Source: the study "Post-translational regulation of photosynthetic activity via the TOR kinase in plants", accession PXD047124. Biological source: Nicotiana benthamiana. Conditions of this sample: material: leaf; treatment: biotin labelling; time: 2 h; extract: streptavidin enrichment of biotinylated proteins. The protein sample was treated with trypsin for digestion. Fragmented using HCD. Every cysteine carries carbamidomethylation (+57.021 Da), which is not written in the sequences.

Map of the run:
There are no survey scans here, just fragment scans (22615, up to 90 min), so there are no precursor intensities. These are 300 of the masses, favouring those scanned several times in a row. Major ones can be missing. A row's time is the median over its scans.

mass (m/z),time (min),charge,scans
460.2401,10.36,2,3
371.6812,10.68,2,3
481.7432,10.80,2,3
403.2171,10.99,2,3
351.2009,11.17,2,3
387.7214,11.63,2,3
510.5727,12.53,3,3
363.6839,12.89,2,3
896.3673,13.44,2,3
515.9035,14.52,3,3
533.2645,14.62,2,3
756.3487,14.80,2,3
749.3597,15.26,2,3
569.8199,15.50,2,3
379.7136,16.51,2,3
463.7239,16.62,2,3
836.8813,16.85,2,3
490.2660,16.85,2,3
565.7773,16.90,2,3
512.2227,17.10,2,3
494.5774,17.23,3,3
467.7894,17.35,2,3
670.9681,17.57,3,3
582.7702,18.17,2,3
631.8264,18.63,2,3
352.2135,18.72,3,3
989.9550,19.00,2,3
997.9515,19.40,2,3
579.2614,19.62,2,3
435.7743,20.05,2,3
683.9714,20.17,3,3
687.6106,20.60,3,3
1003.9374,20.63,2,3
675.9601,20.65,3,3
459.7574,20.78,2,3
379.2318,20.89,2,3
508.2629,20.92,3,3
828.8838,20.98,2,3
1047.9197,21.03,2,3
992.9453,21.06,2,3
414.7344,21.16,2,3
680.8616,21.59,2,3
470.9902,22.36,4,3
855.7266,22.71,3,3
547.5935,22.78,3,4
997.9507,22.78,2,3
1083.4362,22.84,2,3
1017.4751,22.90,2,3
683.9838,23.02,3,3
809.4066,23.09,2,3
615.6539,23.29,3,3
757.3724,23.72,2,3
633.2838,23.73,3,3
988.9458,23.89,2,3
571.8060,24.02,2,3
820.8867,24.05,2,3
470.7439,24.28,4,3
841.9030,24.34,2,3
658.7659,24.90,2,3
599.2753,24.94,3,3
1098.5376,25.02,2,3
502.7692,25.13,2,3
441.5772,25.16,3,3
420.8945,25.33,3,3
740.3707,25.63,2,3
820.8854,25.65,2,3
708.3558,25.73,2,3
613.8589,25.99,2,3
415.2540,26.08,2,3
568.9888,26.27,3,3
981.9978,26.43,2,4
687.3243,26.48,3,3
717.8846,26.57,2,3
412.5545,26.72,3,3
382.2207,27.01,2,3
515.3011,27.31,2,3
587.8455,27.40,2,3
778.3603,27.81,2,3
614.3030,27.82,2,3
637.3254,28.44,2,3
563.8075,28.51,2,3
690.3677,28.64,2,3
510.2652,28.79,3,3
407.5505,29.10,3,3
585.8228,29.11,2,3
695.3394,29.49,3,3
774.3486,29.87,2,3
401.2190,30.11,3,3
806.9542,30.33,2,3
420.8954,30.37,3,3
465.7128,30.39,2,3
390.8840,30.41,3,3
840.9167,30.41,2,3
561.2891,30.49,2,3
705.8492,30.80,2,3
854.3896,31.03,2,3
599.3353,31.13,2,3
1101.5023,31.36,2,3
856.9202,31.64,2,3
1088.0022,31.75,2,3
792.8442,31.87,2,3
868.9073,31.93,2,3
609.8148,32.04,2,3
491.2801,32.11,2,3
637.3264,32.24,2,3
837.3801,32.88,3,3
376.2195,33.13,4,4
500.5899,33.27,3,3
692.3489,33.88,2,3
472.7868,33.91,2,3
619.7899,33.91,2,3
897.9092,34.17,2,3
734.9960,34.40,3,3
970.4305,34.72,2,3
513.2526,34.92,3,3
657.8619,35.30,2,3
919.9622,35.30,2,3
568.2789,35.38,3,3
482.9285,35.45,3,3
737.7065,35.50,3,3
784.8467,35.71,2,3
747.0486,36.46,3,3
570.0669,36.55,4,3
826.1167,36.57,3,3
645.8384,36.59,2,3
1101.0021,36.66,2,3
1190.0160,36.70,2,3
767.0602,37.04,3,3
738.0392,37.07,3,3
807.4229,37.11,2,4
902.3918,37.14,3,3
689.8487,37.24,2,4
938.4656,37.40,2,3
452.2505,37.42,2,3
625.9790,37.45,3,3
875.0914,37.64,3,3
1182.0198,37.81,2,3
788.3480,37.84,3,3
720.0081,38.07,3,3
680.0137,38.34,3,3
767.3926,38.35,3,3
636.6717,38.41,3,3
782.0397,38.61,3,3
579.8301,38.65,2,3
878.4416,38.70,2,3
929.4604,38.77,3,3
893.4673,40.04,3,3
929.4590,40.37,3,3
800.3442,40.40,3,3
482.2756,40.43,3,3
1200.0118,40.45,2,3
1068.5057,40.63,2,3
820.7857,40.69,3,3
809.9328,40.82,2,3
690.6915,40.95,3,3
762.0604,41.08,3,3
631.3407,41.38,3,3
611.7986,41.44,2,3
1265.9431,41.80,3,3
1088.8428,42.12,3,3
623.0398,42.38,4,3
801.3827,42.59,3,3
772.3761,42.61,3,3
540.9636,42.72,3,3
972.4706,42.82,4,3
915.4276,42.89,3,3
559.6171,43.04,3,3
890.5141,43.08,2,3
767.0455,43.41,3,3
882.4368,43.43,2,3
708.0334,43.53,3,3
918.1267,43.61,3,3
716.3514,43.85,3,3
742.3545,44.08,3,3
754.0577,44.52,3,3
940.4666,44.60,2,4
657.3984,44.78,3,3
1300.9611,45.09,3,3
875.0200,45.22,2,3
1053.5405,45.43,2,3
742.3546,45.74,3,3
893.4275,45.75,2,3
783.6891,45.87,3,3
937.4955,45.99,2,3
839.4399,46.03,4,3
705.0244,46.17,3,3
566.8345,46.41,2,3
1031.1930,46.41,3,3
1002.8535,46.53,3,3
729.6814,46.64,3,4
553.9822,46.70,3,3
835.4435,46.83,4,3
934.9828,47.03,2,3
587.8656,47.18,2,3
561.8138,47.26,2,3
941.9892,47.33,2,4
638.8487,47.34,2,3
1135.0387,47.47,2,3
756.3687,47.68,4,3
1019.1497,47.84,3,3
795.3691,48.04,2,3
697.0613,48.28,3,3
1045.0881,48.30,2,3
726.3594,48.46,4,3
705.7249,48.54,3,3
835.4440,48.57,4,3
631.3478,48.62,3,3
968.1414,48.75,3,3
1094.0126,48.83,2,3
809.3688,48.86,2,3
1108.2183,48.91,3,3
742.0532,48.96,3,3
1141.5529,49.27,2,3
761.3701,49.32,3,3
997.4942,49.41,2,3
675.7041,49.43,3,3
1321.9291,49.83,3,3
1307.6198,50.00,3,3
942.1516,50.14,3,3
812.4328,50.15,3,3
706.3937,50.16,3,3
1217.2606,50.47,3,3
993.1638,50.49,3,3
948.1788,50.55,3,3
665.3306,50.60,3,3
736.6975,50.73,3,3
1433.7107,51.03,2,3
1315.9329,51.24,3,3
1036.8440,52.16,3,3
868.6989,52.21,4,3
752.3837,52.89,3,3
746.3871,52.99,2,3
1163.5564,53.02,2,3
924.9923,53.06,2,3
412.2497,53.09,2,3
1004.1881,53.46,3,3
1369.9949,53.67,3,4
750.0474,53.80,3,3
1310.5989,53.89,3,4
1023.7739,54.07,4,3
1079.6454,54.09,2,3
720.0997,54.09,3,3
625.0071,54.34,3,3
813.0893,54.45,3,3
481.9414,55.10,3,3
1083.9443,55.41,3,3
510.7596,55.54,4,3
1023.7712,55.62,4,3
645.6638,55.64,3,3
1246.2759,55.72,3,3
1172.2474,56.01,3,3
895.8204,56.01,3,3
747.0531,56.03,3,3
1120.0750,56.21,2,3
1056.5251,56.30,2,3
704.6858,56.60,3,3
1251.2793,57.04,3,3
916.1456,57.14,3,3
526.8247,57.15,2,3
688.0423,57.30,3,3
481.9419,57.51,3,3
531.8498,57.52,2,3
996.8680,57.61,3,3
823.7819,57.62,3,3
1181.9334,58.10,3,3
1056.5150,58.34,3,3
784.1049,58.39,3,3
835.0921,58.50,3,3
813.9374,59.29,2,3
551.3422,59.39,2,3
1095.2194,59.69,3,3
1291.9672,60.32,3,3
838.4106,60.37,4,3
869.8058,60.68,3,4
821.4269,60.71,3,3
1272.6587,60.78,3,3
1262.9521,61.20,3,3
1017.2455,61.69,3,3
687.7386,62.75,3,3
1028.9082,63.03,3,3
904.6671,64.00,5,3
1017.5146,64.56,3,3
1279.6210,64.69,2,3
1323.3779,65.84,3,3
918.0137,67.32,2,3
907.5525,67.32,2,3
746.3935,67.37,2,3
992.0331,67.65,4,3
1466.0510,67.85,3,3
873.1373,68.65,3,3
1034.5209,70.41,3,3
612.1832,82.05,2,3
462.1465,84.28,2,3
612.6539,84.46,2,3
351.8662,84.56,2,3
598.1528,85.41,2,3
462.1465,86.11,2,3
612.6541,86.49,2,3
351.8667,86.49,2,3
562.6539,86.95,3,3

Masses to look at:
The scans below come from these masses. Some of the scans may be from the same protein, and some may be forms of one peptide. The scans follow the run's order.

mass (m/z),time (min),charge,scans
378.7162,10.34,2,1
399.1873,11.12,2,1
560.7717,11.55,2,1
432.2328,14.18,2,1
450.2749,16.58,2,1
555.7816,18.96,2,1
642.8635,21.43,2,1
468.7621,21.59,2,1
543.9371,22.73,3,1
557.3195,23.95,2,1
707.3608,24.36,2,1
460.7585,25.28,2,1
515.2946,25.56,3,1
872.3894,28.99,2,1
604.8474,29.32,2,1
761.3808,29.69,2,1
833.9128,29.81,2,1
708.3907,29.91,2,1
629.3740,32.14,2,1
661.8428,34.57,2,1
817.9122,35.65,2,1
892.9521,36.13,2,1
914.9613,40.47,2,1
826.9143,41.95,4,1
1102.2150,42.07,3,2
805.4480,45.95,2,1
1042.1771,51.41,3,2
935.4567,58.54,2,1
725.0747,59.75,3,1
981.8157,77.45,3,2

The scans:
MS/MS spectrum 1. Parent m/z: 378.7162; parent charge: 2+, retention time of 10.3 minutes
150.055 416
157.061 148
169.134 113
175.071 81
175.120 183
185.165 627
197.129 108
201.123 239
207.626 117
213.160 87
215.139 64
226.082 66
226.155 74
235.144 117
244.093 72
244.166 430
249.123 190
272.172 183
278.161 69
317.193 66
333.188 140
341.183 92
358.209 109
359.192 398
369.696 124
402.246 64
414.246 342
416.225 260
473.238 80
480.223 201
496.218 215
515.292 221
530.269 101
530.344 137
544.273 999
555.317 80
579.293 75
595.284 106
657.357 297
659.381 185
Fragment assignments:
- 244.17: y2
- 358.21: y3
- 473.24: y4
- 544.27: y5
- 657.36: y6
- 213.16: b2
- 226.16: y2-H2O
- 341.18: y3-NH3
- 185.17: a2
Call: VIADNPK
Match confidence: 99%
Source protein: Glutamyl-tRNA(Gln) amidotransferase subunit B, chloroplastic/mitochondrial (LOC107796312, A0A1S4AD65, Nicotiana tabacum)

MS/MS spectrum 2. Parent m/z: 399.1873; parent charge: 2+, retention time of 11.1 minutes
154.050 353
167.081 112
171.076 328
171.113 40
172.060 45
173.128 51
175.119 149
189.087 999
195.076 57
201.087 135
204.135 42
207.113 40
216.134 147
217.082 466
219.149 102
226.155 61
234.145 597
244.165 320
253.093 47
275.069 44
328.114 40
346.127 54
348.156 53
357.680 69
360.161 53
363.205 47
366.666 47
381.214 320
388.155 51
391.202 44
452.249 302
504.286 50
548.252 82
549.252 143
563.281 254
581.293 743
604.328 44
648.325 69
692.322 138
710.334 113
Fragment assignments:
- 234.15: y2
- 381.21: y3
- 452.25: y4
- 581.29: y5
- 710.33: y6
- 217.08: b2
- 346.13: b3
- 216.13: y2-H2O
- 363.21: y3-H2O
- 563.28: y5-H2O
- 692.32: y6-H2O
- 328.11: b3-H2O
- 189.09: a2
- 201.09: int. EA
- 348.16: int. EAF
Call: SEEAFSK
Match confidence: 99%
Source protein: glutamate-1-semialdehyde 2,1-aminomutase (LOC104237424, A0A1U7XTS3, Nicotiana sylvestris)

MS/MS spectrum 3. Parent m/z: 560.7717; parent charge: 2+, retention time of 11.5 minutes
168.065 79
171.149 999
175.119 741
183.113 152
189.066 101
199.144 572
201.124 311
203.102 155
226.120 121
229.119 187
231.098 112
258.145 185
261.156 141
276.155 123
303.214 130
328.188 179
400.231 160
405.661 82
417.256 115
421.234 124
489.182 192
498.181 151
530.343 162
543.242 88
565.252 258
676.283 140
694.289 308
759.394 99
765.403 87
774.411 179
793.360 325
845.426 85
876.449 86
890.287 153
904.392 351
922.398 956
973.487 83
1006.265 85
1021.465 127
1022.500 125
Fragment assignments:
- 276.16: y2
- 565.25: y5
- 694.29: y6
- 793.36: y7
- 922.40: y8
- 1021.47: y9
- 199.14: b2
- 328.19: b3
- 258.15: y2-H2O
- 676.28: y6-H2O
- 904.39: y8-H2O
- 171.15: a2
- 201.12: int. VE-CO
- 229.12: int. VE
Call: VVEVESSDEK
Match confidence: 99%
Source protein: Methyltransferase (LOC104212700, A0A1U7VDH2, Nicotiana sylvestris)

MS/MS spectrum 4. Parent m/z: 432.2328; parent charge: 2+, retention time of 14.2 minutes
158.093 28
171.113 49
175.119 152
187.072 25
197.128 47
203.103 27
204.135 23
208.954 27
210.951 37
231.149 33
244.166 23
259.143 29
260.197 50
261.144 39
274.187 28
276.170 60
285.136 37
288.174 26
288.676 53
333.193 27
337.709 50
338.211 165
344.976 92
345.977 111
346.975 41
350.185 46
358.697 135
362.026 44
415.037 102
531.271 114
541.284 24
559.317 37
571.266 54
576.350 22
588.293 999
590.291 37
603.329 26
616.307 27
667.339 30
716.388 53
Fragment assignments:
- 175.12: y1
- 274.19: y2
- 531.27: y4
- 588.29: y5
- 716.39: y6
- 358.70: y6 2+
- 276.17: b2
- 333.19: b3
- 158.09: y1-NH3
- 571.27: y5-NH3
- 350.19: y6-NH3 2+
- 259.14: b2-NH3
Call: FKGPCVR
Match confidence: 99%
Source protein: Defensin-like protein 2 (A0A172WC23, Nicotiana benthamiana)

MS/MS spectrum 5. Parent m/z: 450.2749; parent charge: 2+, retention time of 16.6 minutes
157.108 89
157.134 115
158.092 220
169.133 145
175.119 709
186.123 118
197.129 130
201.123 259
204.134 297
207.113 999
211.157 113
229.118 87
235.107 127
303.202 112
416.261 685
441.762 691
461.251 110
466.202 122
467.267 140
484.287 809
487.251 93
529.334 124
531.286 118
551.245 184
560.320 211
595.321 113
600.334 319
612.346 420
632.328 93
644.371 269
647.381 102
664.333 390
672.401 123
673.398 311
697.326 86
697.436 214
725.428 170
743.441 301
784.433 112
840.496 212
Fragment assignments:
- 175.12: y1
- 416.26: y4
- 531.29: y5
- 644.37: y6
- 743.44: y7
- 484.29: b4
- 612.35: b6
- 725.43: b7
- 157.11: y1-H2O
- 158.09: y1-NH3
- 595.32: b6-NH3
- 697.44: a7
- 441.76: precursor-NH3 2+
- 201.12: int. LD-CO
- 229.12: int. LD
Call: RVLDAGIR
Match confidence: 95%
Source protein: 1-aminocyclopropane-1-carboxylate oxidase-like isoform X1 (LOC104236516, A0A1U7XQI6, Nicotiana sylvestris)

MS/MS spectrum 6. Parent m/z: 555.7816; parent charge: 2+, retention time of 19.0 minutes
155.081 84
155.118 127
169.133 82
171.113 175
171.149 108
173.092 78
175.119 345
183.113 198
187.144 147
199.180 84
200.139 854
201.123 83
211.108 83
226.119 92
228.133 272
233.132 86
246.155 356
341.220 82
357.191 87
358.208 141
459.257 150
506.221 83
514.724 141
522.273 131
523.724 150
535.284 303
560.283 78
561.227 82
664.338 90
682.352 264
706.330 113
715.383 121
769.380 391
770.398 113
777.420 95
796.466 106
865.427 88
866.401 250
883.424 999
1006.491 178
Fragment assignments:
- 175.12: y1
- 535.28: y5
- 682.35: y6
- 769.38: y7
- 883.42: y8
- 228.13: b2
- 664.34: y6-H2O
- 866.40: y8-NH3
- 211.11: b2-NH3
- 200.14: a2
Call: NLNSFSSVSR
Match confidence: 99%
Source protein: Glutamyl-tRNA(Gln) amidotransferase subunit B, chloroplastic/mitochondrial (LOC107796312, A0A1S4AD65, Nicotiana tabacum)

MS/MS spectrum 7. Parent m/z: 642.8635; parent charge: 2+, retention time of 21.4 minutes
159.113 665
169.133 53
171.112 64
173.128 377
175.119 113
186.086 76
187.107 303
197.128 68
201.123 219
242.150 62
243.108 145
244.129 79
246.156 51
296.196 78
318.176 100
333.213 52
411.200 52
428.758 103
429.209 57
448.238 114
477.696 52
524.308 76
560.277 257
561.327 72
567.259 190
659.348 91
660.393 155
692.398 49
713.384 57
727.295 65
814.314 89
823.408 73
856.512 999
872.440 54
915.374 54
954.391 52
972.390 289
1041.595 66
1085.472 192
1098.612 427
Fragment assignments:
- 333.21: y3
- 448.24: y4
- 561.33: y5
- 660.39: y6
- 856.51: y8
- 428.76: y8 2+
- 1041.60: y10
- 1098.61: y11
- 187.11: b2
- 244.13: b3
- 429.21: b5
- 411.20: b5-H2O
- 159.11: a2
- 169.13: int. PV-CO
- 186.09: int. GQ
- 197.13: int. PV
- 243.11: int. GGQ
- 296.20: int. PVV
- 524.31: int. PVVID
Call: SVGGQPVVIDSVK
Match confidence: 99%
Source protein: a variant or close relative of glutamate-1-semialdehyde 2,1-aminomutase (LOC104237424, A0A1U7XTS3, Nicotiana sylvestris)

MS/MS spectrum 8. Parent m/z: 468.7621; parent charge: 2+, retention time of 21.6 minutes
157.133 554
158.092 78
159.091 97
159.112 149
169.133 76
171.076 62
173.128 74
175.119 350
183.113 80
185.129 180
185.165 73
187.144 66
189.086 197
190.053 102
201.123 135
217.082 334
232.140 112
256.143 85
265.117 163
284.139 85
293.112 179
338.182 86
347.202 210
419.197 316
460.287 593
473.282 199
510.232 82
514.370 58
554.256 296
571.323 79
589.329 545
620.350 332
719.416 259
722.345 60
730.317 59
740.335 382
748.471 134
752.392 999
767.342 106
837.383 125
Fragment assignments:
- 175.12: y1
- 347.20: y3
- 460.29: y4
- 589.33: y5
- 752.39: y6
- 185.13: b2
- 158.09: y1-NH3
- 571.32: y5-H2O
- 157.13: a2
- 265.12: int. YE-CO
- 293.11: int. YE
Call: ALYEIATR
Match confidence: 99%
Source protein: KH domain-containing protein At4g18375 (LOC104215751, A0A1U7V720, Nicotiana sylvestris)

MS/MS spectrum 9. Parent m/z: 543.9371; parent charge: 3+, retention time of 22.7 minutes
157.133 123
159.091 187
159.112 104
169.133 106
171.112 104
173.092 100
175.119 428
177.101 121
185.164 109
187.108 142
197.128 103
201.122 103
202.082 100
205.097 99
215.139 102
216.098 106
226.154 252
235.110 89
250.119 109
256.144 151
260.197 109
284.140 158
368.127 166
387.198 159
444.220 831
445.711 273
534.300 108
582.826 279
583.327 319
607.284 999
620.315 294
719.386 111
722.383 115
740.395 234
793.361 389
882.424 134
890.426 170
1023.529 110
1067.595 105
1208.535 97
Fragment assignments:
- 175.12: y1
- 387.20: y3
- 444.22: y4
- 607.28: y5
- 793.36: y6
- 445.71: y7 2+
- 1208.54: y11
- 226.15: b2
- 740.40: b8
- 1023.53: b10
- 722.38: b8-H2O
- 159.11: int. VS-CO
- 169.13: int. PV-CO
- 187.11: int. VS
- 197.13: int. PV
- 256.14: int. PW-CO
- 284.14: int. PW
- 159.09: immonium W
Call: [Delta:H(2)C(2)]-AKPVSSGSPWYGPDR
Match confidence: 85%
Source protein: Chlorophyll a-b binding protein 16, chloroplastic (CAB16, P27492, Nicotiana tabacum) (or a close relative)

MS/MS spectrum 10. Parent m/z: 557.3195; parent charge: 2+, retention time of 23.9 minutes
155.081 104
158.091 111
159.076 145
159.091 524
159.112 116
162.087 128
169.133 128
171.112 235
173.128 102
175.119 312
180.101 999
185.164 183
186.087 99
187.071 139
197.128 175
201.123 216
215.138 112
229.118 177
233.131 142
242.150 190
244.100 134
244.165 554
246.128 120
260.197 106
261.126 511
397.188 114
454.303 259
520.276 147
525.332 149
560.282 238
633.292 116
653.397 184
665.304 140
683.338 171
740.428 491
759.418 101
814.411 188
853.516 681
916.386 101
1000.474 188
Fragment assignments:
- 244.17: y2
- 454.30: y4
- 653.40: y7
- 740.43: y8
- 853.52: y9
- 261.13: b2
- 197.13: b2-CH4SO
- 233.13: a2
Call: LM[Oxidation]LSGAAPLPK
Match confidence: 99%
Source protein: Long-chain-fatty-acid--CoA ligase (LOC107779466, A0A1S3YTT4, Nicotiana tabacum)

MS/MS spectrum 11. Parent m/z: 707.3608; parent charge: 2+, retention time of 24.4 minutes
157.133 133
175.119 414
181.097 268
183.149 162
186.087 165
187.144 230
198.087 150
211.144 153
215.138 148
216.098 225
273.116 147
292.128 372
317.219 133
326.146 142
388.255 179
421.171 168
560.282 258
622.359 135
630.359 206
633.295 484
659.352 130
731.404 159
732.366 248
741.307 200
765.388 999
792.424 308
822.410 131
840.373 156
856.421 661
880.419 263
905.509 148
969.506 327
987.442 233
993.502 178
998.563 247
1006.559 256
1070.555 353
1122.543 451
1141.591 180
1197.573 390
Fragment assignments:
- 317.22: y3
- 388.26: y4
- 622.36: y6
- 856.42: y8
- 969.51: y9
- 1070.56: y10
- 1141.59: y11
- 186.09: b3
- 273.12: b4
- 792.42: y8-CH4SO
- 905.51: y9-CH4SO
- 1006.56: y10-CH4SO
- 326.15: b5-H2O
Call: GAGSATLSM[Oxidation]AYAAVK
Match confidence: 90%
Source protein: malate dehydrogenase (LOC107797501, A0A1S4AGW0, Nicotiana tabacum)
Probable second peptide in the scan: SQPLFVSGGDDYK, charge 2, m/z 706.84; its peaks: b2 216.10, y7 741.31, y8 840.37, y9 987.44, y11 1197.57

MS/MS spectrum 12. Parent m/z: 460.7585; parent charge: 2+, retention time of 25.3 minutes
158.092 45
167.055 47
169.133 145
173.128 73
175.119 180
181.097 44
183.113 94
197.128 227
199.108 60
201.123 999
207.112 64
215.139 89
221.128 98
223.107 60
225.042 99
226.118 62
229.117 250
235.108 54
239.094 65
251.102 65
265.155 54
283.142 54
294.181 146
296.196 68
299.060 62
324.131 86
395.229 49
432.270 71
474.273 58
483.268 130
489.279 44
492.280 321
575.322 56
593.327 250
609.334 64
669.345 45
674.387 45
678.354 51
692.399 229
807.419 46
Fragment assignments:
- 294.18: y2
- 395.23: y3
- 492.28: y4
- 593.33: y5
- 692.40: y6
- 229.12: b2
- 474.27: y4-H2O
- 575.32: y5-H2O
- 674.39: y6-H2O
- 201.12: a2
- 181.10: int. TP-H2O
- 199.11: int. TP
Call: DLVTPTFK
Match confidence: 99%
Source protein: Long-chain-fatty-acid--CoA ligase (LOC107779466, A0A1S3YTT4, Nicotiana tabacum)

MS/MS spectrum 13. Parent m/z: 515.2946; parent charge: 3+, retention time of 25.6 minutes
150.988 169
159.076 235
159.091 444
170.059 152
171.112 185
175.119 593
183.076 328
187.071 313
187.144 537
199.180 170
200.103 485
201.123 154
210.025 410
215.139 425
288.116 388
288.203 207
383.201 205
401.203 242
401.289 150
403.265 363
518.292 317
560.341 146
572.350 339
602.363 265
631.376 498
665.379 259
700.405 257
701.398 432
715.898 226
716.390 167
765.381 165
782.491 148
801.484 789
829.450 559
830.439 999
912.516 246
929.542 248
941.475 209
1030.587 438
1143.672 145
Fragment assignments:
- 403.27: y4
- 518.29: y5
- 631.38: y6
- 801.48: y8
- 929.54: y9
- 1030.59: y10
- 1143.67: y11
- 715.90: y14 2+
- 215.14: b2
- 401.20: b4
- 912.52: y9-NH3
- 187.14: a2
- 288.12: int. TGE
Call: ITGELTQGILDAGKK
Match confidence: 99%
Source protein: glutamate-1-semialdehyde 2,1-aminomutase (LOC104237424, A0A1U7XTS3, Nicotiana sylvestris)

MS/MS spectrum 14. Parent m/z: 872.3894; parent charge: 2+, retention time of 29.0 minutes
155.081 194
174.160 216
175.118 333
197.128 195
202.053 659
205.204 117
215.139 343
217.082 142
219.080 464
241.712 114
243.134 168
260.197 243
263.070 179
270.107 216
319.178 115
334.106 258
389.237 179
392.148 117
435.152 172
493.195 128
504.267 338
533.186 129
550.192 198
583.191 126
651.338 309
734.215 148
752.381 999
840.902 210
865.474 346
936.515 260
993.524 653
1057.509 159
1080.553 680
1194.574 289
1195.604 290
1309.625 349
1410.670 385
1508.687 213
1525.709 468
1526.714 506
Fragment assignments:
- 260.20: y2
- 389.24: y3
- 504.27: y4
- 651.34: y5
- 752.38: y6
- 865.47: y7
- 936.52: y8
- 993.52: y9
- 1080.55: y10
- 1309.63: y12
- 1410.67: y13
- 1525.71: y14
- 219.08: b2
- 334.11: b3
- 435.15: b4
- 1508.69: y14-NH3
- 155.08: b2-CH4SO
- 270.11: b3-CH4SO
- 197.13: int. IT-H2O
- 215.14: int. IT
- 217.08: int. DT
- 243.13: int. EL
- 263.07: int. M[Oxidation]D
- 493.20: int. TFDE
- 1526.71: y14 isotope
Call: AM[Oxidation]DTDNSGAITFDELK
Match confidence: 99%
Source protein: non-specific serine/threonine protein kinase (LOC104215287, A0A1U7V597, Nicotiana sylvestris)

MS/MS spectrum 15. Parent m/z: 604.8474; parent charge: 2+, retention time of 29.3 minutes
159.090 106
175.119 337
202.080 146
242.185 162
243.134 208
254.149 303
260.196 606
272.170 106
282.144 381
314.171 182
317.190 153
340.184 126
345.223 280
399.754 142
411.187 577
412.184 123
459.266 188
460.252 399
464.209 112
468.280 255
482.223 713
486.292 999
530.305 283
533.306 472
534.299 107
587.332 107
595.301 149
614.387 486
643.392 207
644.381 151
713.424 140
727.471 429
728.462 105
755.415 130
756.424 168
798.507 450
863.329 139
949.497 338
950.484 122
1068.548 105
Fragment assignments:
- 260.20: y2
- 486.29: y4
- 614.39: y5
- 727.47: y6
- 798.51: y7
- 399.75: y7 2+
- 282.14: b3
- 411.19: b4
- 482.22: b5
- 949.50: b9
- 242.19: y2-H2O
- 468.28: y4-H2O
- 464.21: b5-H2O
- 254.15: a3
- 243.13: int. LE
- 314.17: int. LEA
- 340.18: int. PEL
Call: [Gln->pyro-Glu]-QGLEALKPELK
Match confidence: 99%
Source protein: Malate dehydrogenase (LOC104212592, A0A1U7VD24, Nicotiana sylvestris)
Probable second peptide in the scan: VM[Oxidation]LRPAAPGTGVIAGGAVR, charge 3, m/z 603.68; its peaks: y1 175.12, y3 345.22, y5 459.27, y6 530.31, y7 643.39

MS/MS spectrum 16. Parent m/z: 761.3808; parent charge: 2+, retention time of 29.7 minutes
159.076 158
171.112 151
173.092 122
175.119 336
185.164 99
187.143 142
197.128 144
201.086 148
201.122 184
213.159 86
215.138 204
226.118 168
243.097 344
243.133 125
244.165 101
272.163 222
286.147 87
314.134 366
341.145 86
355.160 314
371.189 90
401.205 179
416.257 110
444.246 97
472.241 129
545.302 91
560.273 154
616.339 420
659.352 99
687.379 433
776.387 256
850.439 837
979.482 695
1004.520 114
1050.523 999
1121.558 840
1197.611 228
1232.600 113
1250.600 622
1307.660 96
Fragment assignments:
- 175.12: y1
- 416.26: y3
- 545.30: y4
- 616.34: y5
- 687.38: y6
- 850.44: y7
- 979.48: y8
- 1050.52: y9
- 1121.56: y10
- 1250.60: y11
- 159.08: b2
- 272.16: b3
- 401.21: b4
- 472.24: b5
- 286.15: y2-NH3
- 1232.60: y11-H2O
- 244.17: a3
- 444.25: a5
- 171.11: int. GI
- 173.09: int. EA-CO
- 201.09: int. EA
- 215.14: int. IE-CO
- 243.13: int. IE
- 371.19: int. ELQ
Call: TGIEAAEYAAELQR
Match confidence: 99%
Source protein: Glutamyl-tRNA(Gln) amidotransferase subunit B, chloroplastic/mitochondrial (LOC107796312, A0A1S4AD65, Nicotiana tabacum)

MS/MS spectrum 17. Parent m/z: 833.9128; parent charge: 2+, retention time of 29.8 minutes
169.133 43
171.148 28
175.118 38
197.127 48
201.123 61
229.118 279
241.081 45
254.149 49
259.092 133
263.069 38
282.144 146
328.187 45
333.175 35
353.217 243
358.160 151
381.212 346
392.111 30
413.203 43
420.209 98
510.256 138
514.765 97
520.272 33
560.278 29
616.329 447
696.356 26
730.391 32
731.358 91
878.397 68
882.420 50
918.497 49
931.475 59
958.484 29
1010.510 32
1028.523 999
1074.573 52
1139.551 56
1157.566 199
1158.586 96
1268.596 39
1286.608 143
Fragment assignments:
- 333.18: y3
- 420.21: y4
- 616.33: y6
- 731.36: y7
- 931.48: y9
- 1028.52: y10
- 514.77: y10 2+
- 1157.57: y11
- 1286.61: y12
- 282.14: b3
- 381.21: b4
- 510.26: b5
- 1010.51: y10-H2O
- 1139.55: y11-H2O
- 1268.60: y12-H2O
- 254.15: a3
- 353.22: a4
- 169.13: int. PV-CO
- 197.13: int. PV
- 201.12: int. VT
- 229.12: int. VE
- 241.08: int. EE-H2O
- 259.09: int. EE
- 328.19: int. VVE
- 358.16: int. VEE
- 413.20: int. PVTD
Call: [Gln->pyro-Glu]-QAVVEEPVTDPVSGEK
Match confidence: 99%
Source protein: V-type proton ATPase subunit a (LOC107799704, A0A1S4AP74, Nicotiana tabacum)

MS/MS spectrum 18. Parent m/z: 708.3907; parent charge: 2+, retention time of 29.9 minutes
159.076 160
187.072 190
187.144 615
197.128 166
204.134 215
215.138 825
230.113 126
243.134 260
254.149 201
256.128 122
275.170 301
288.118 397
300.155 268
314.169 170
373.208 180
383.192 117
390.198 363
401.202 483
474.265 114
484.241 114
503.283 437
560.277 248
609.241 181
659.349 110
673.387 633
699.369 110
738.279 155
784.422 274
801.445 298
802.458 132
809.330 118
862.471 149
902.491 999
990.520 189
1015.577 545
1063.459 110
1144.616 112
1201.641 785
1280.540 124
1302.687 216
Compared with scan 13, the neutral mass is about 128.10 Da lighter. The peaks in common include that scan's b2 and b4. Moved by the same mass: that scan's y4 to 275.17 (y3 here), y5 to 390.20 (y4 here), y6 to 503.28 (y5 here), y8 to 673.39 (y7 here), y9 to 801.45 (y8 here).
Fragment assignments:
- 204.13: y2
- 275.17: y3
- 390.20: y4
- 503.28: y5
- 673.39: y7
- 801.45: y8
- 902.49: y9
- 1015.58: y10
- 1144.62: y11
- 1201.64: y12
- 1302.69: y13
- 215.14: b2
- 401.20: b4
- 784.42: y8-NH3
- 197.13: b2-H2O
- 254.15: b3-H2O
- 383.19: b4-H2O
- 187.14: a2
- 373.21: a4
- 159.08: int. TG
- 187.07: int. GE
- 230.11: int. TQ
- 243.13: int. EL
- 288.12: int. TGE
- 300.16: int. GEL
Call: ITGELTQGILDAGK
Match confidence: 99%
Source protein: glutamate-1-semialdehyde 2,1-aminomutase (LOC104237424, A0A1U7XTS3, Nicotiana sylvestris)

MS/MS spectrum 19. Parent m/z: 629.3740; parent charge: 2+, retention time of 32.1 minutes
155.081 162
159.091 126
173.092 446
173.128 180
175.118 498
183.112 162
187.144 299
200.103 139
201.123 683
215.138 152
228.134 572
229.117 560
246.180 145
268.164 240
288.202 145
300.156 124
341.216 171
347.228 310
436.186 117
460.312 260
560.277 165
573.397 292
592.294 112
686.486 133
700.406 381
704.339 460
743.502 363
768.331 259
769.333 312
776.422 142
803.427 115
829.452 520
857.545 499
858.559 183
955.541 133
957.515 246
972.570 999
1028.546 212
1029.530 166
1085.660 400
Fragment assignments:
- 246.18: y2
- 347.23: y3
- 460.31: y4
- 573.40: y5
- 686.49: y6
- 743.50: y7
- 857.55: y8
- 972.57: y9
- 1085.66: y10
- 173.09: b2
- 955.54: y9-NH3
- 155.08: b2-H2O
- 268.16: b3-H2O
Call: ATLDNGLLLTVK
Match confidence: 99%
Source protein: Probable LRR receptor-like serine/threonine-protein kinase At4g20940 isoform X1 (LOC104247322, A0A1U7YQU7, Nicotiana sylvestris)

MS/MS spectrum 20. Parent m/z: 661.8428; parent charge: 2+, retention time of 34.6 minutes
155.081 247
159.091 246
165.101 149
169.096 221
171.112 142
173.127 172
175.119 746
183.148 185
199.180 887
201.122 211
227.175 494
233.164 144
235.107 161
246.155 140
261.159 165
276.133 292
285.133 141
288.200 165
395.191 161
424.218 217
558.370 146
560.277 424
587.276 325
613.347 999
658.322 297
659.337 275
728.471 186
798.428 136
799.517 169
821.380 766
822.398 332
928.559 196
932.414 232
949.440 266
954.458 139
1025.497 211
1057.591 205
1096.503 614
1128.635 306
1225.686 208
Fragment assignments:
- 424.22: y3
- 587.28: y4
- 658.32: y5
- 821.38: y6
- 949.44: y7
- 1096.50: y8
- 227.18: b2
- 932.41: y7-NH3
- 199.18: a2
Call: LLFQYAYNYK
Match confidence: 99%
Source protein: a variant or close relative of Long-chain-fatty-acid--CoA ligase (LOC107779466, A0A1S3YTT4, Nicotiana tabacum)

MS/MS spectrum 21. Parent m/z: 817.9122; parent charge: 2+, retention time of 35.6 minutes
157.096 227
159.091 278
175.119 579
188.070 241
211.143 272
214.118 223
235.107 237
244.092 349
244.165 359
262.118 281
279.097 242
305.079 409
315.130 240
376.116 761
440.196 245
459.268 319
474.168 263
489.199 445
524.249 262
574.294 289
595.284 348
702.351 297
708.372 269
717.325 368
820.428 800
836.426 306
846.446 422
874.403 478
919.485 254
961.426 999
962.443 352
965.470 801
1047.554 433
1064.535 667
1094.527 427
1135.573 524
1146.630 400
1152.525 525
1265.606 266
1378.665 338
Fragment assignments:
- 175.12: y1
- 820.43: y7
- 1047.55: y9
- 1146.63: y10
- 305.08: b2
- 376.12: b3
- 489.20: b4
Call: [Acetyl]-M[Oxidation]DAIVQVPYNATVR
Match confidence: 95%
Source protein: (S)-coclaurine N-methyltransferase-like (LOC104219111, A0A1U7VSW8, Nicotiana sylvestris)

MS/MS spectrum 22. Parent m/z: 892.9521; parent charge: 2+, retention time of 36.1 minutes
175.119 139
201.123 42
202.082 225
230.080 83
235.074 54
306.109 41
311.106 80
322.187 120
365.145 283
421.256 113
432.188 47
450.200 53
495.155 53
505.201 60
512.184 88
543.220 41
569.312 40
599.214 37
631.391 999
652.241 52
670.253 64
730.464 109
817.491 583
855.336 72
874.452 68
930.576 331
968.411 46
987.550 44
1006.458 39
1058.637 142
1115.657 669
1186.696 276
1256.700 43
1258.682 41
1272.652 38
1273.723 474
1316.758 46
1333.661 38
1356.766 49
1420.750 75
Fragment assignments:
- 175.12: y1
- 322.19: y2
- 421.26: y3
- 631.39: y5
- 730.46: y6
- 817.49: y7
- 930.58: y8
- 1058.64: y9
- 1115.66: y10
- 1186.70: y11
- 1273.72: y12
- 1420.75: y13
- 202.08: b2
- 365.15: b3
- 512.18: b4
- 599.21: b5
- 670.25: b6
- 855.34: b8
- 968.41: b9
- 1256.70: y12-NH3
- 1356.77: y13-CH4SO
- 495.16: b4-NH3
- 652.24: b6-H2O
- 201.12: int. IS
- 235.07: int. M[Oxidation]S
- 306.11: int. M[Oxidation]SA
- 311.11: int. YM[Oxidation]
Call: SNYM[Oxidation]SAGQISVPIVFR
Match confidence: 99%
Source protein: Pyruvate dehydrogenase E1 component subunit beta (LOC104229379, A0A1U7WP28, Nicotiana sylvestris)

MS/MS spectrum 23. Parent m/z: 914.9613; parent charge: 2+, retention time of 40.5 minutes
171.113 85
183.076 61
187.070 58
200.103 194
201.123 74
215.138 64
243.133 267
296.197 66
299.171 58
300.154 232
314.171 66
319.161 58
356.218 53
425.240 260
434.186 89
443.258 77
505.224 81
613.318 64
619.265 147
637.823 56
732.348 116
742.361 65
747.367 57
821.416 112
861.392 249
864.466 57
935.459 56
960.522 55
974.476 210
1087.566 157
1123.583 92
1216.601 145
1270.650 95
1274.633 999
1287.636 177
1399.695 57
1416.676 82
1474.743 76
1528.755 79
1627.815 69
Fragment assignments:
- 319.16: y3
- 434.19: y4
- 505.22: y5
- 619.27: y6
- 732.35: y7
- 861.39: y8
- 974.48: y9
- 1087.57: y10
- 1216.60: y11
- 1287.64: y12
- 1416.68: y13
- 171.11: b2
- 300.15: b3
- 613.32: b6
- 742.36: b7
- 299.17: int. INA
- 314.17: int. LEA
- 356.22: int. ELI
Call: LGELEAELIEINAN[Deamidated]GDK
Match confidence: 99%
Source protein: V-type proton ATPase subunit a (LOC107799704, A0A1S4AP74, Nicotiana tabacum)

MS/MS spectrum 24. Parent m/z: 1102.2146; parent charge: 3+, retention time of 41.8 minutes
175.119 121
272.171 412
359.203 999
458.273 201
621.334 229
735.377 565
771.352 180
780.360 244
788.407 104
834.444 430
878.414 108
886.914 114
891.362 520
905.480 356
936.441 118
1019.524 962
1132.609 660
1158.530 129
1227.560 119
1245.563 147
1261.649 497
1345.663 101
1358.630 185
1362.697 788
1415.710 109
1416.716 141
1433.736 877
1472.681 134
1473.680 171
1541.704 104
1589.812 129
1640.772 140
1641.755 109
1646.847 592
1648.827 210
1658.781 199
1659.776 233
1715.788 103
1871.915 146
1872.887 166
Fragment assignments:
- 175.12: y1
- 272.17: y2
- 359.20: y3
- 458.27: y4
- 621.33: y5
- 735.38: y6
- 834.44: y7
- 905.48: y8
- 1019.52: y9
- 1132.61: y10
- 1261.65: y11
- 1362.70: y12
- 1433.74: y13
- 1589.81: y15
- 1646.85: y16
- 891.36: b8
- 1158.53: b11
- 1245.56: b12
- 1358.63: b13
- 1472.68: b14
- 780.36: b15 2+
- 1658.78: b16
- 1715.79: b17
- 886.91: b18 2+
- 936.44: b19 2+
- 1345.66: y12-NH3
- 1416.72: y13-NH3
- 1541.70: b15-H2O
- 771.35: b15-H2O 2+
- 1640.77: b16-H2O
- 1641.76: b16-NH3
- 1473.68: b14 isotope
- 1659.78: b16 isotope
Call: SAEYMTHAPLGSLNSVGGVATEINAVNYVSPR
Match confidence: 99%
Source protein: Photosystem II CP43 reaction center protein (psbC, Q3C1I3, Nicotiana sylvestris)

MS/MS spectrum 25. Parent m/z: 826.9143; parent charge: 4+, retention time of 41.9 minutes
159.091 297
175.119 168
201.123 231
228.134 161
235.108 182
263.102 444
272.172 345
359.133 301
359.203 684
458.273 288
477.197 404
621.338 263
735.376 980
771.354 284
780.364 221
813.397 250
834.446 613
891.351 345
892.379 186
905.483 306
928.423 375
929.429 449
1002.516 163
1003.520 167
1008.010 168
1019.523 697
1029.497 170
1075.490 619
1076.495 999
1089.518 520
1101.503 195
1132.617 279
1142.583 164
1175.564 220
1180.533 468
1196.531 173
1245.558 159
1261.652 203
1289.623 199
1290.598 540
The same neutral mass as scan 24, in a different charge state and at about the same time. Recurring here: scan 24's y4, y5, y6, y7, y8, y9, y10 and y11.
Fragment assignments:
- 175.12: y1
- 272.17: y2
- 359.20: y3
- 458.27: y4
- 621.34: y5
- 735.38: y6
- 834.45: y7
- 905.48: y8
- 1019.52: y9
- 1132.62: y10
- 1261.65: y11
- 891.35: b8
- 1101.50: b10
- 1245.56: b12
- 780.36: b15 2+
- 771.35: b15-H2O 2+
- 201.12: int. SL
- 228.13: int. LN
Call: SAEYMTHAPLGSLNSVGGVATEINAVNYVSPR
Match confidence: 90%
Source protein: Photosystem II CP43 reaction center protein (psbC, Q3C1I3, Nicotiana sylvestris)

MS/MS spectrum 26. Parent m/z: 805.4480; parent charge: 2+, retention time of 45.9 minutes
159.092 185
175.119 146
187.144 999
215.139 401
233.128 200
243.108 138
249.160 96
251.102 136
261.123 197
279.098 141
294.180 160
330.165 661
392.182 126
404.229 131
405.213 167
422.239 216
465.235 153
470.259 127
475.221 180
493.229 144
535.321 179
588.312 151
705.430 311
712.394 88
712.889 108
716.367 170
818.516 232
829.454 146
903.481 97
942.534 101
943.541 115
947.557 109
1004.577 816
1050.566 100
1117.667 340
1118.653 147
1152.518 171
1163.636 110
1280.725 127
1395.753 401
Fragment assignments:
- 294.18: y2
- 422.24: y3
- 535.32: y4
- 705.43: y6
- 818.52: y7
- 947.56: y8
- 1004.58: y9
- 1117.67: y10
- 1280.73: y11
- 1395.75: y12
- 215.14: b2
- 330.17: b3
- 493.23: b4
- 404.23: y3-H2O
- 405.21: y3-NH3
- 475.22: b4-H2O
- 187.14: a2
- 465.24: a4
- 251.10: int. DY-CO
- 279.10: int. DY
- 392.18: int. IDY
Call: TIDYLGEIGLIQFK
Match confidence: 99%
Source protein: V-type proton ATPase subunit a (LOC107799704, A0A1S4AP74, Nicotiana tabacum)

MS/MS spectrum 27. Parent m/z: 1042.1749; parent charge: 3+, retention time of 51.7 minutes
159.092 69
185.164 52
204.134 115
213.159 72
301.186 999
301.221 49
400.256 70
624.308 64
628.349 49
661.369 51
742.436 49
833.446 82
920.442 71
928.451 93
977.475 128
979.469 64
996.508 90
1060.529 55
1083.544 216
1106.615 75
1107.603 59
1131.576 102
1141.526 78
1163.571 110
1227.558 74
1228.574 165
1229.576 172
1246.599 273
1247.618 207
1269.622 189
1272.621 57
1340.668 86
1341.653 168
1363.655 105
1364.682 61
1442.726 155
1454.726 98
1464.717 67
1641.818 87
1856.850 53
Fragment assignments:
- 204.13: y2
- 301.19: y3
- 400.26: y4
- 661.37: y6
- 833.45: y8
- 996.51: y9
- 1083.54: y10
- 1269.62: y11
- 1340.67: y12
- 1454.73: y13
- 1364.68: y25 2+
- 1060.53: b10
- 1131.58: b11
- 1246.60: b12
- 1442.73: b14
- 928.45: b18 2+
- 979.47: y9-NH3
- 1228.57: b12-H2O
- 1229.58: b12-NH3
- 159.09: immonium W
Call: GPLENLADHLADPVNNNAWSYATNFVPGK
Match confidence: 99%
Source protein: Chlorophyll a-b binding protein 16, chloroplastic (CAB16, P27492, Nicotiana tabacum) (or a close relative)

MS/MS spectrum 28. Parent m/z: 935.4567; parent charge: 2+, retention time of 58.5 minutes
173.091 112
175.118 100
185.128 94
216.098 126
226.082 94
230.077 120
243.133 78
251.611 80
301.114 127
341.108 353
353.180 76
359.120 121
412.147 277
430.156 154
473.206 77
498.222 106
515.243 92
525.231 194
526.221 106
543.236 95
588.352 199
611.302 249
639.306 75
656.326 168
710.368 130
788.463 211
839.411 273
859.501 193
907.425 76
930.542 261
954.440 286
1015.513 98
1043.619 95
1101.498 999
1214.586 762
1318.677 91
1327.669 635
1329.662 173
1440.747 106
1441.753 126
Fragment assignments:
- 175.12: y1
- 611.30: y5
- 710.37: y6
- 839.41: y7
- 954.44: y8
- 1101.50: y9
- 1214.59: y10
- 1327.67: y11
- 1440.75: y12
- 359.12: b3
- 430.16: b4
- 543.24: b5
- 656.33: b6
- 226.08: b2-H2O
- 341.11: b3-H2O
- 412.15: b4-H2O
- 525.23: b5-H2O
- 526.22: b5-NH3
- 639.31: b6-NH3
- 216.10: a2
- 515.24: a5
- 185.13: int. AL
- 230.08: int. ND
- 301.11: int. NDA
- 1441.75: y12 isotope
Call: ENDALLIFDEVMTGFR
Match confidence: 99%
Source protein: glutamate-1-semialdehyde 2,1-aminomutase (LOC104237424, A0A1U7XTS3, Nicotiana sylvestris)

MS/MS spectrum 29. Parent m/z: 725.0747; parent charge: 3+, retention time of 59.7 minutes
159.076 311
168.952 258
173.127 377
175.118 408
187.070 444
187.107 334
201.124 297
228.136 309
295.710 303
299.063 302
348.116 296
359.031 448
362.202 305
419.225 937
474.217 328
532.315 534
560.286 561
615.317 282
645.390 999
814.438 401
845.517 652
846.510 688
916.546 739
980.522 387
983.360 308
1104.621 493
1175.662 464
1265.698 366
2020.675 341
Fragment assignments:
- 362.20: y4
- 419.23: y5
- 532.32: y6
- 645.39: y7
- 845.52: y9
- 916.55: y10
- 1104.62: y12
- 1175.66: y13
- 187.07: b2
- 474.22: b5
- 814.44: b9
- 980.52: b11-H2O
- 159.08: a2
- 173.13: int. TV-CO
- 187.11: int. VS
- 201.12: int. TV
Call: ADVSTVALGIAASTASIILGGGTK
Match confidence: 90%
Source protein: ATP-dependent Clp protease proteolytic subunit (LOC104244219, A0A1U7Y432, Nicotiana sylvestris)

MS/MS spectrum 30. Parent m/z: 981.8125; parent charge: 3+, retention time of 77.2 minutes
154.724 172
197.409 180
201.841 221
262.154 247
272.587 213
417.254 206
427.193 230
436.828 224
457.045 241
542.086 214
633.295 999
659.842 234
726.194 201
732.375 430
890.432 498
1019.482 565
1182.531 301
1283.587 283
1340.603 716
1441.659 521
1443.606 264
Fragment assignments: -
Call: unidentified

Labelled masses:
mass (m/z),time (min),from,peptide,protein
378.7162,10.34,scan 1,VIADNPK,"Glutamyl-tRNA(Gln) amidotransferase subunit B, chloroplastic/mitochondrial (A0A1S4AD65)"
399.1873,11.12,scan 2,SEEAFSK,"glutamate-1-semialdehyde 2,1-aminomutase (A0A1U7XTS3)"
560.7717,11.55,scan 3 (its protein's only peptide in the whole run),VVEVESSDEK,Methyltransferase (A0A1U7VDH2) (rests on one peptide)
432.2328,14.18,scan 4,FKGPCVR,Defensin-like protein 2 (A0A172WC23)
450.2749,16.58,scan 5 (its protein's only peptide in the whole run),RVLDAGIR,1-aminocyclopropane-1-carboxylate oxidase-like isoform X1 (A0A1U7XQI6) (rests on one peptide)
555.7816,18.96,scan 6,NLNSFSSVSR,"Glutamyl-tRNA(Gln) amidotransferase subunit B, chloroplastic/mitochondrial (A0A1S4AD65)"
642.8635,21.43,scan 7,SVGGQPVVIDSVK,"a variant or close relative of glutamate-1-semialdehyde 2,1-aminomutase (A0A1U7XTS3)"
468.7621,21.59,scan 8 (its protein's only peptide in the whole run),ALYEIATR,KH domain-containing protein At4g18375 (A0A1U7V720) (rests on one peptide)
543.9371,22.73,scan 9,[Delta:H(2)C(2)]-AKPVSSGSPWYGPDR,CAB16 (or a close relative)
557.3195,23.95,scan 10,LM[Oxidation]LSGAAPLPK,Long-chain-fatty-acid--CoA ligase (A0A1S3YTT4)
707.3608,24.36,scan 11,GAGSATLSM[Oxidation]AYAAVK,malate dehydrogenase (A0A1S4AGW0)
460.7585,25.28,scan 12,DLVTPTFK,Long-chain-fatty-acid--CoA ligase (A0A1S3YTT4)
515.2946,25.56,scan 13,ITGELTQGILDAGKK,"glutamate-1-semialdehyde 2,1-aminomutase (A0A1U7XTS3)"
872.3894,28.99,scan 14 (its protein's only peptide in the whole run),AM[Oxidation]DTDNSGAITFDELK,non-specific serine/threonine protein kinase (A0A1U7V597) (rests on one peptide)
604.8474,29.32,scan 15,[Gln->pyro-Glu]-QGLEALKPELK,Malate dehydrogenase (A0A1U7VD24)
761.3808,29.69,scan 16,TGIEAAEYAAELQR,"Glutamyl-tRNA(Gln) amidotransferase subunit B, chloroplastic/mitochondrial (A0A1S4AD65)"
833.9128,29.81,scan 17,[Gln->pyro-Glu]-QAVVEEPVTDPVSGEK,V-type proton ATPase subunit a (A0A1S4AP74)
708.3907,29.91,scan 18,ITGELTQGILDAGK,"glutamate-1-semialdehyde 2,1-aminomutase (A0A1U7XTS3)"
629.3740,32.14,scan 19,ATLDNGLLLTVK,Probable LRR receptor-like serine/threonine-protein kinase At4g20940 isoform X1 (A0A1U7YQU7)
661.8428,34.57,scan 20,LLFQYAYNYK,a variant or close relative of Long-chain-fatty-acid--CoA ligase (A0A1S3YTT4)
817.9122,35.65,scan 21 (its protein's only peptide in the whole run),[Acetyl]-M[Oxidation]DAIVQVPYNATVR,(S)-coclaurine N-methyltransferase-like (A0A1U7VSW8) (rests on one peptide)
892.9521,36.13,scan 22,SNYM[Oxidation]SAGQISVPIVFR,Pyruvate dehydrogenase E1 component subunit beta (A0A1U7WP28)
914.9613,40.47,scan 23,LGELEAELIEINAN[Deamidated]GDK,V-type proton ATPase subunit a (A0A1S4AP74)
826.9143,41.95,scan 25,SAEYMTHAPLGSLNSVGGVATEINAVNYVSPR,psbC
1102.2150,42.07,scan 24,SAEYMTHAPLGSLNSVGGVATEINAVNYVSPR,psbC
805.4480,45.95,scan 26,TIDYLGEIGLIQFK,V-type proton ATPase subunit a (A0A1S4AP74)
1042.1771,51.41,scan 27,GPLENLADHLADPVNNNAWSYATNFVPGK,CAB16 (or a close relative)
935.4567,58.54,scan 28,ENDALLIFDEVMTGFR,"glutamate-1-semialdehyde 2,1-aminomutase (A0A1U7XTS3)"
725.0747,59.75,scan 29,ADVSTVALGIAASTASIILGGGTK,ATP-dependent Clp protease proteolytic subunit (A0A1U7Y432)
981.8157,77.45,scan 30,unknown,-

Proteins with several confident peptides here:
- Scans 1, 6 and 16: 3 peptides of Glutamyl-tRNA(Gln) amidotransferase subunit B, chloroplastic/mitochondrial (LOC107796312, A0A1S4AD65, Nicotiana tabacum). These scans cover residues 230-243, 284-293 and 497-503 of its 548 residues.
- Scans 2, 7, 13, 18 and 28: 5 peptides of glutamate-1-semialdehyde 2,1-aminomutase (LOC104237424, A0A1U7XTS3, Nicotiana sylvestris) or of its close relatives.
- Scans 9 and 27: 2 peptides of Chlorophyll a-b binding protein 16, chloroplastic (CAB16, P27492, Nicotiana tabacum). These scans cover residues 41-55 and 238-266 of its 266 residues. Each could also come from a close relative.
- Scans 10, 12 and 20: 3 peptides of Long-chain-fatty-acid--CoA ligase (LOC107779466, A0A1S3YTT4, Nicotiana tabacum) or of its close relatives.
- Scans 17, 23 and 26: 3 peptides of V-type proton ATPase subunit a (LOC107799704, A0A1S4AP74, Nicotiana tabacum). These scans cover residues 36-49, 109-125 and 222-237 of its 819 residues.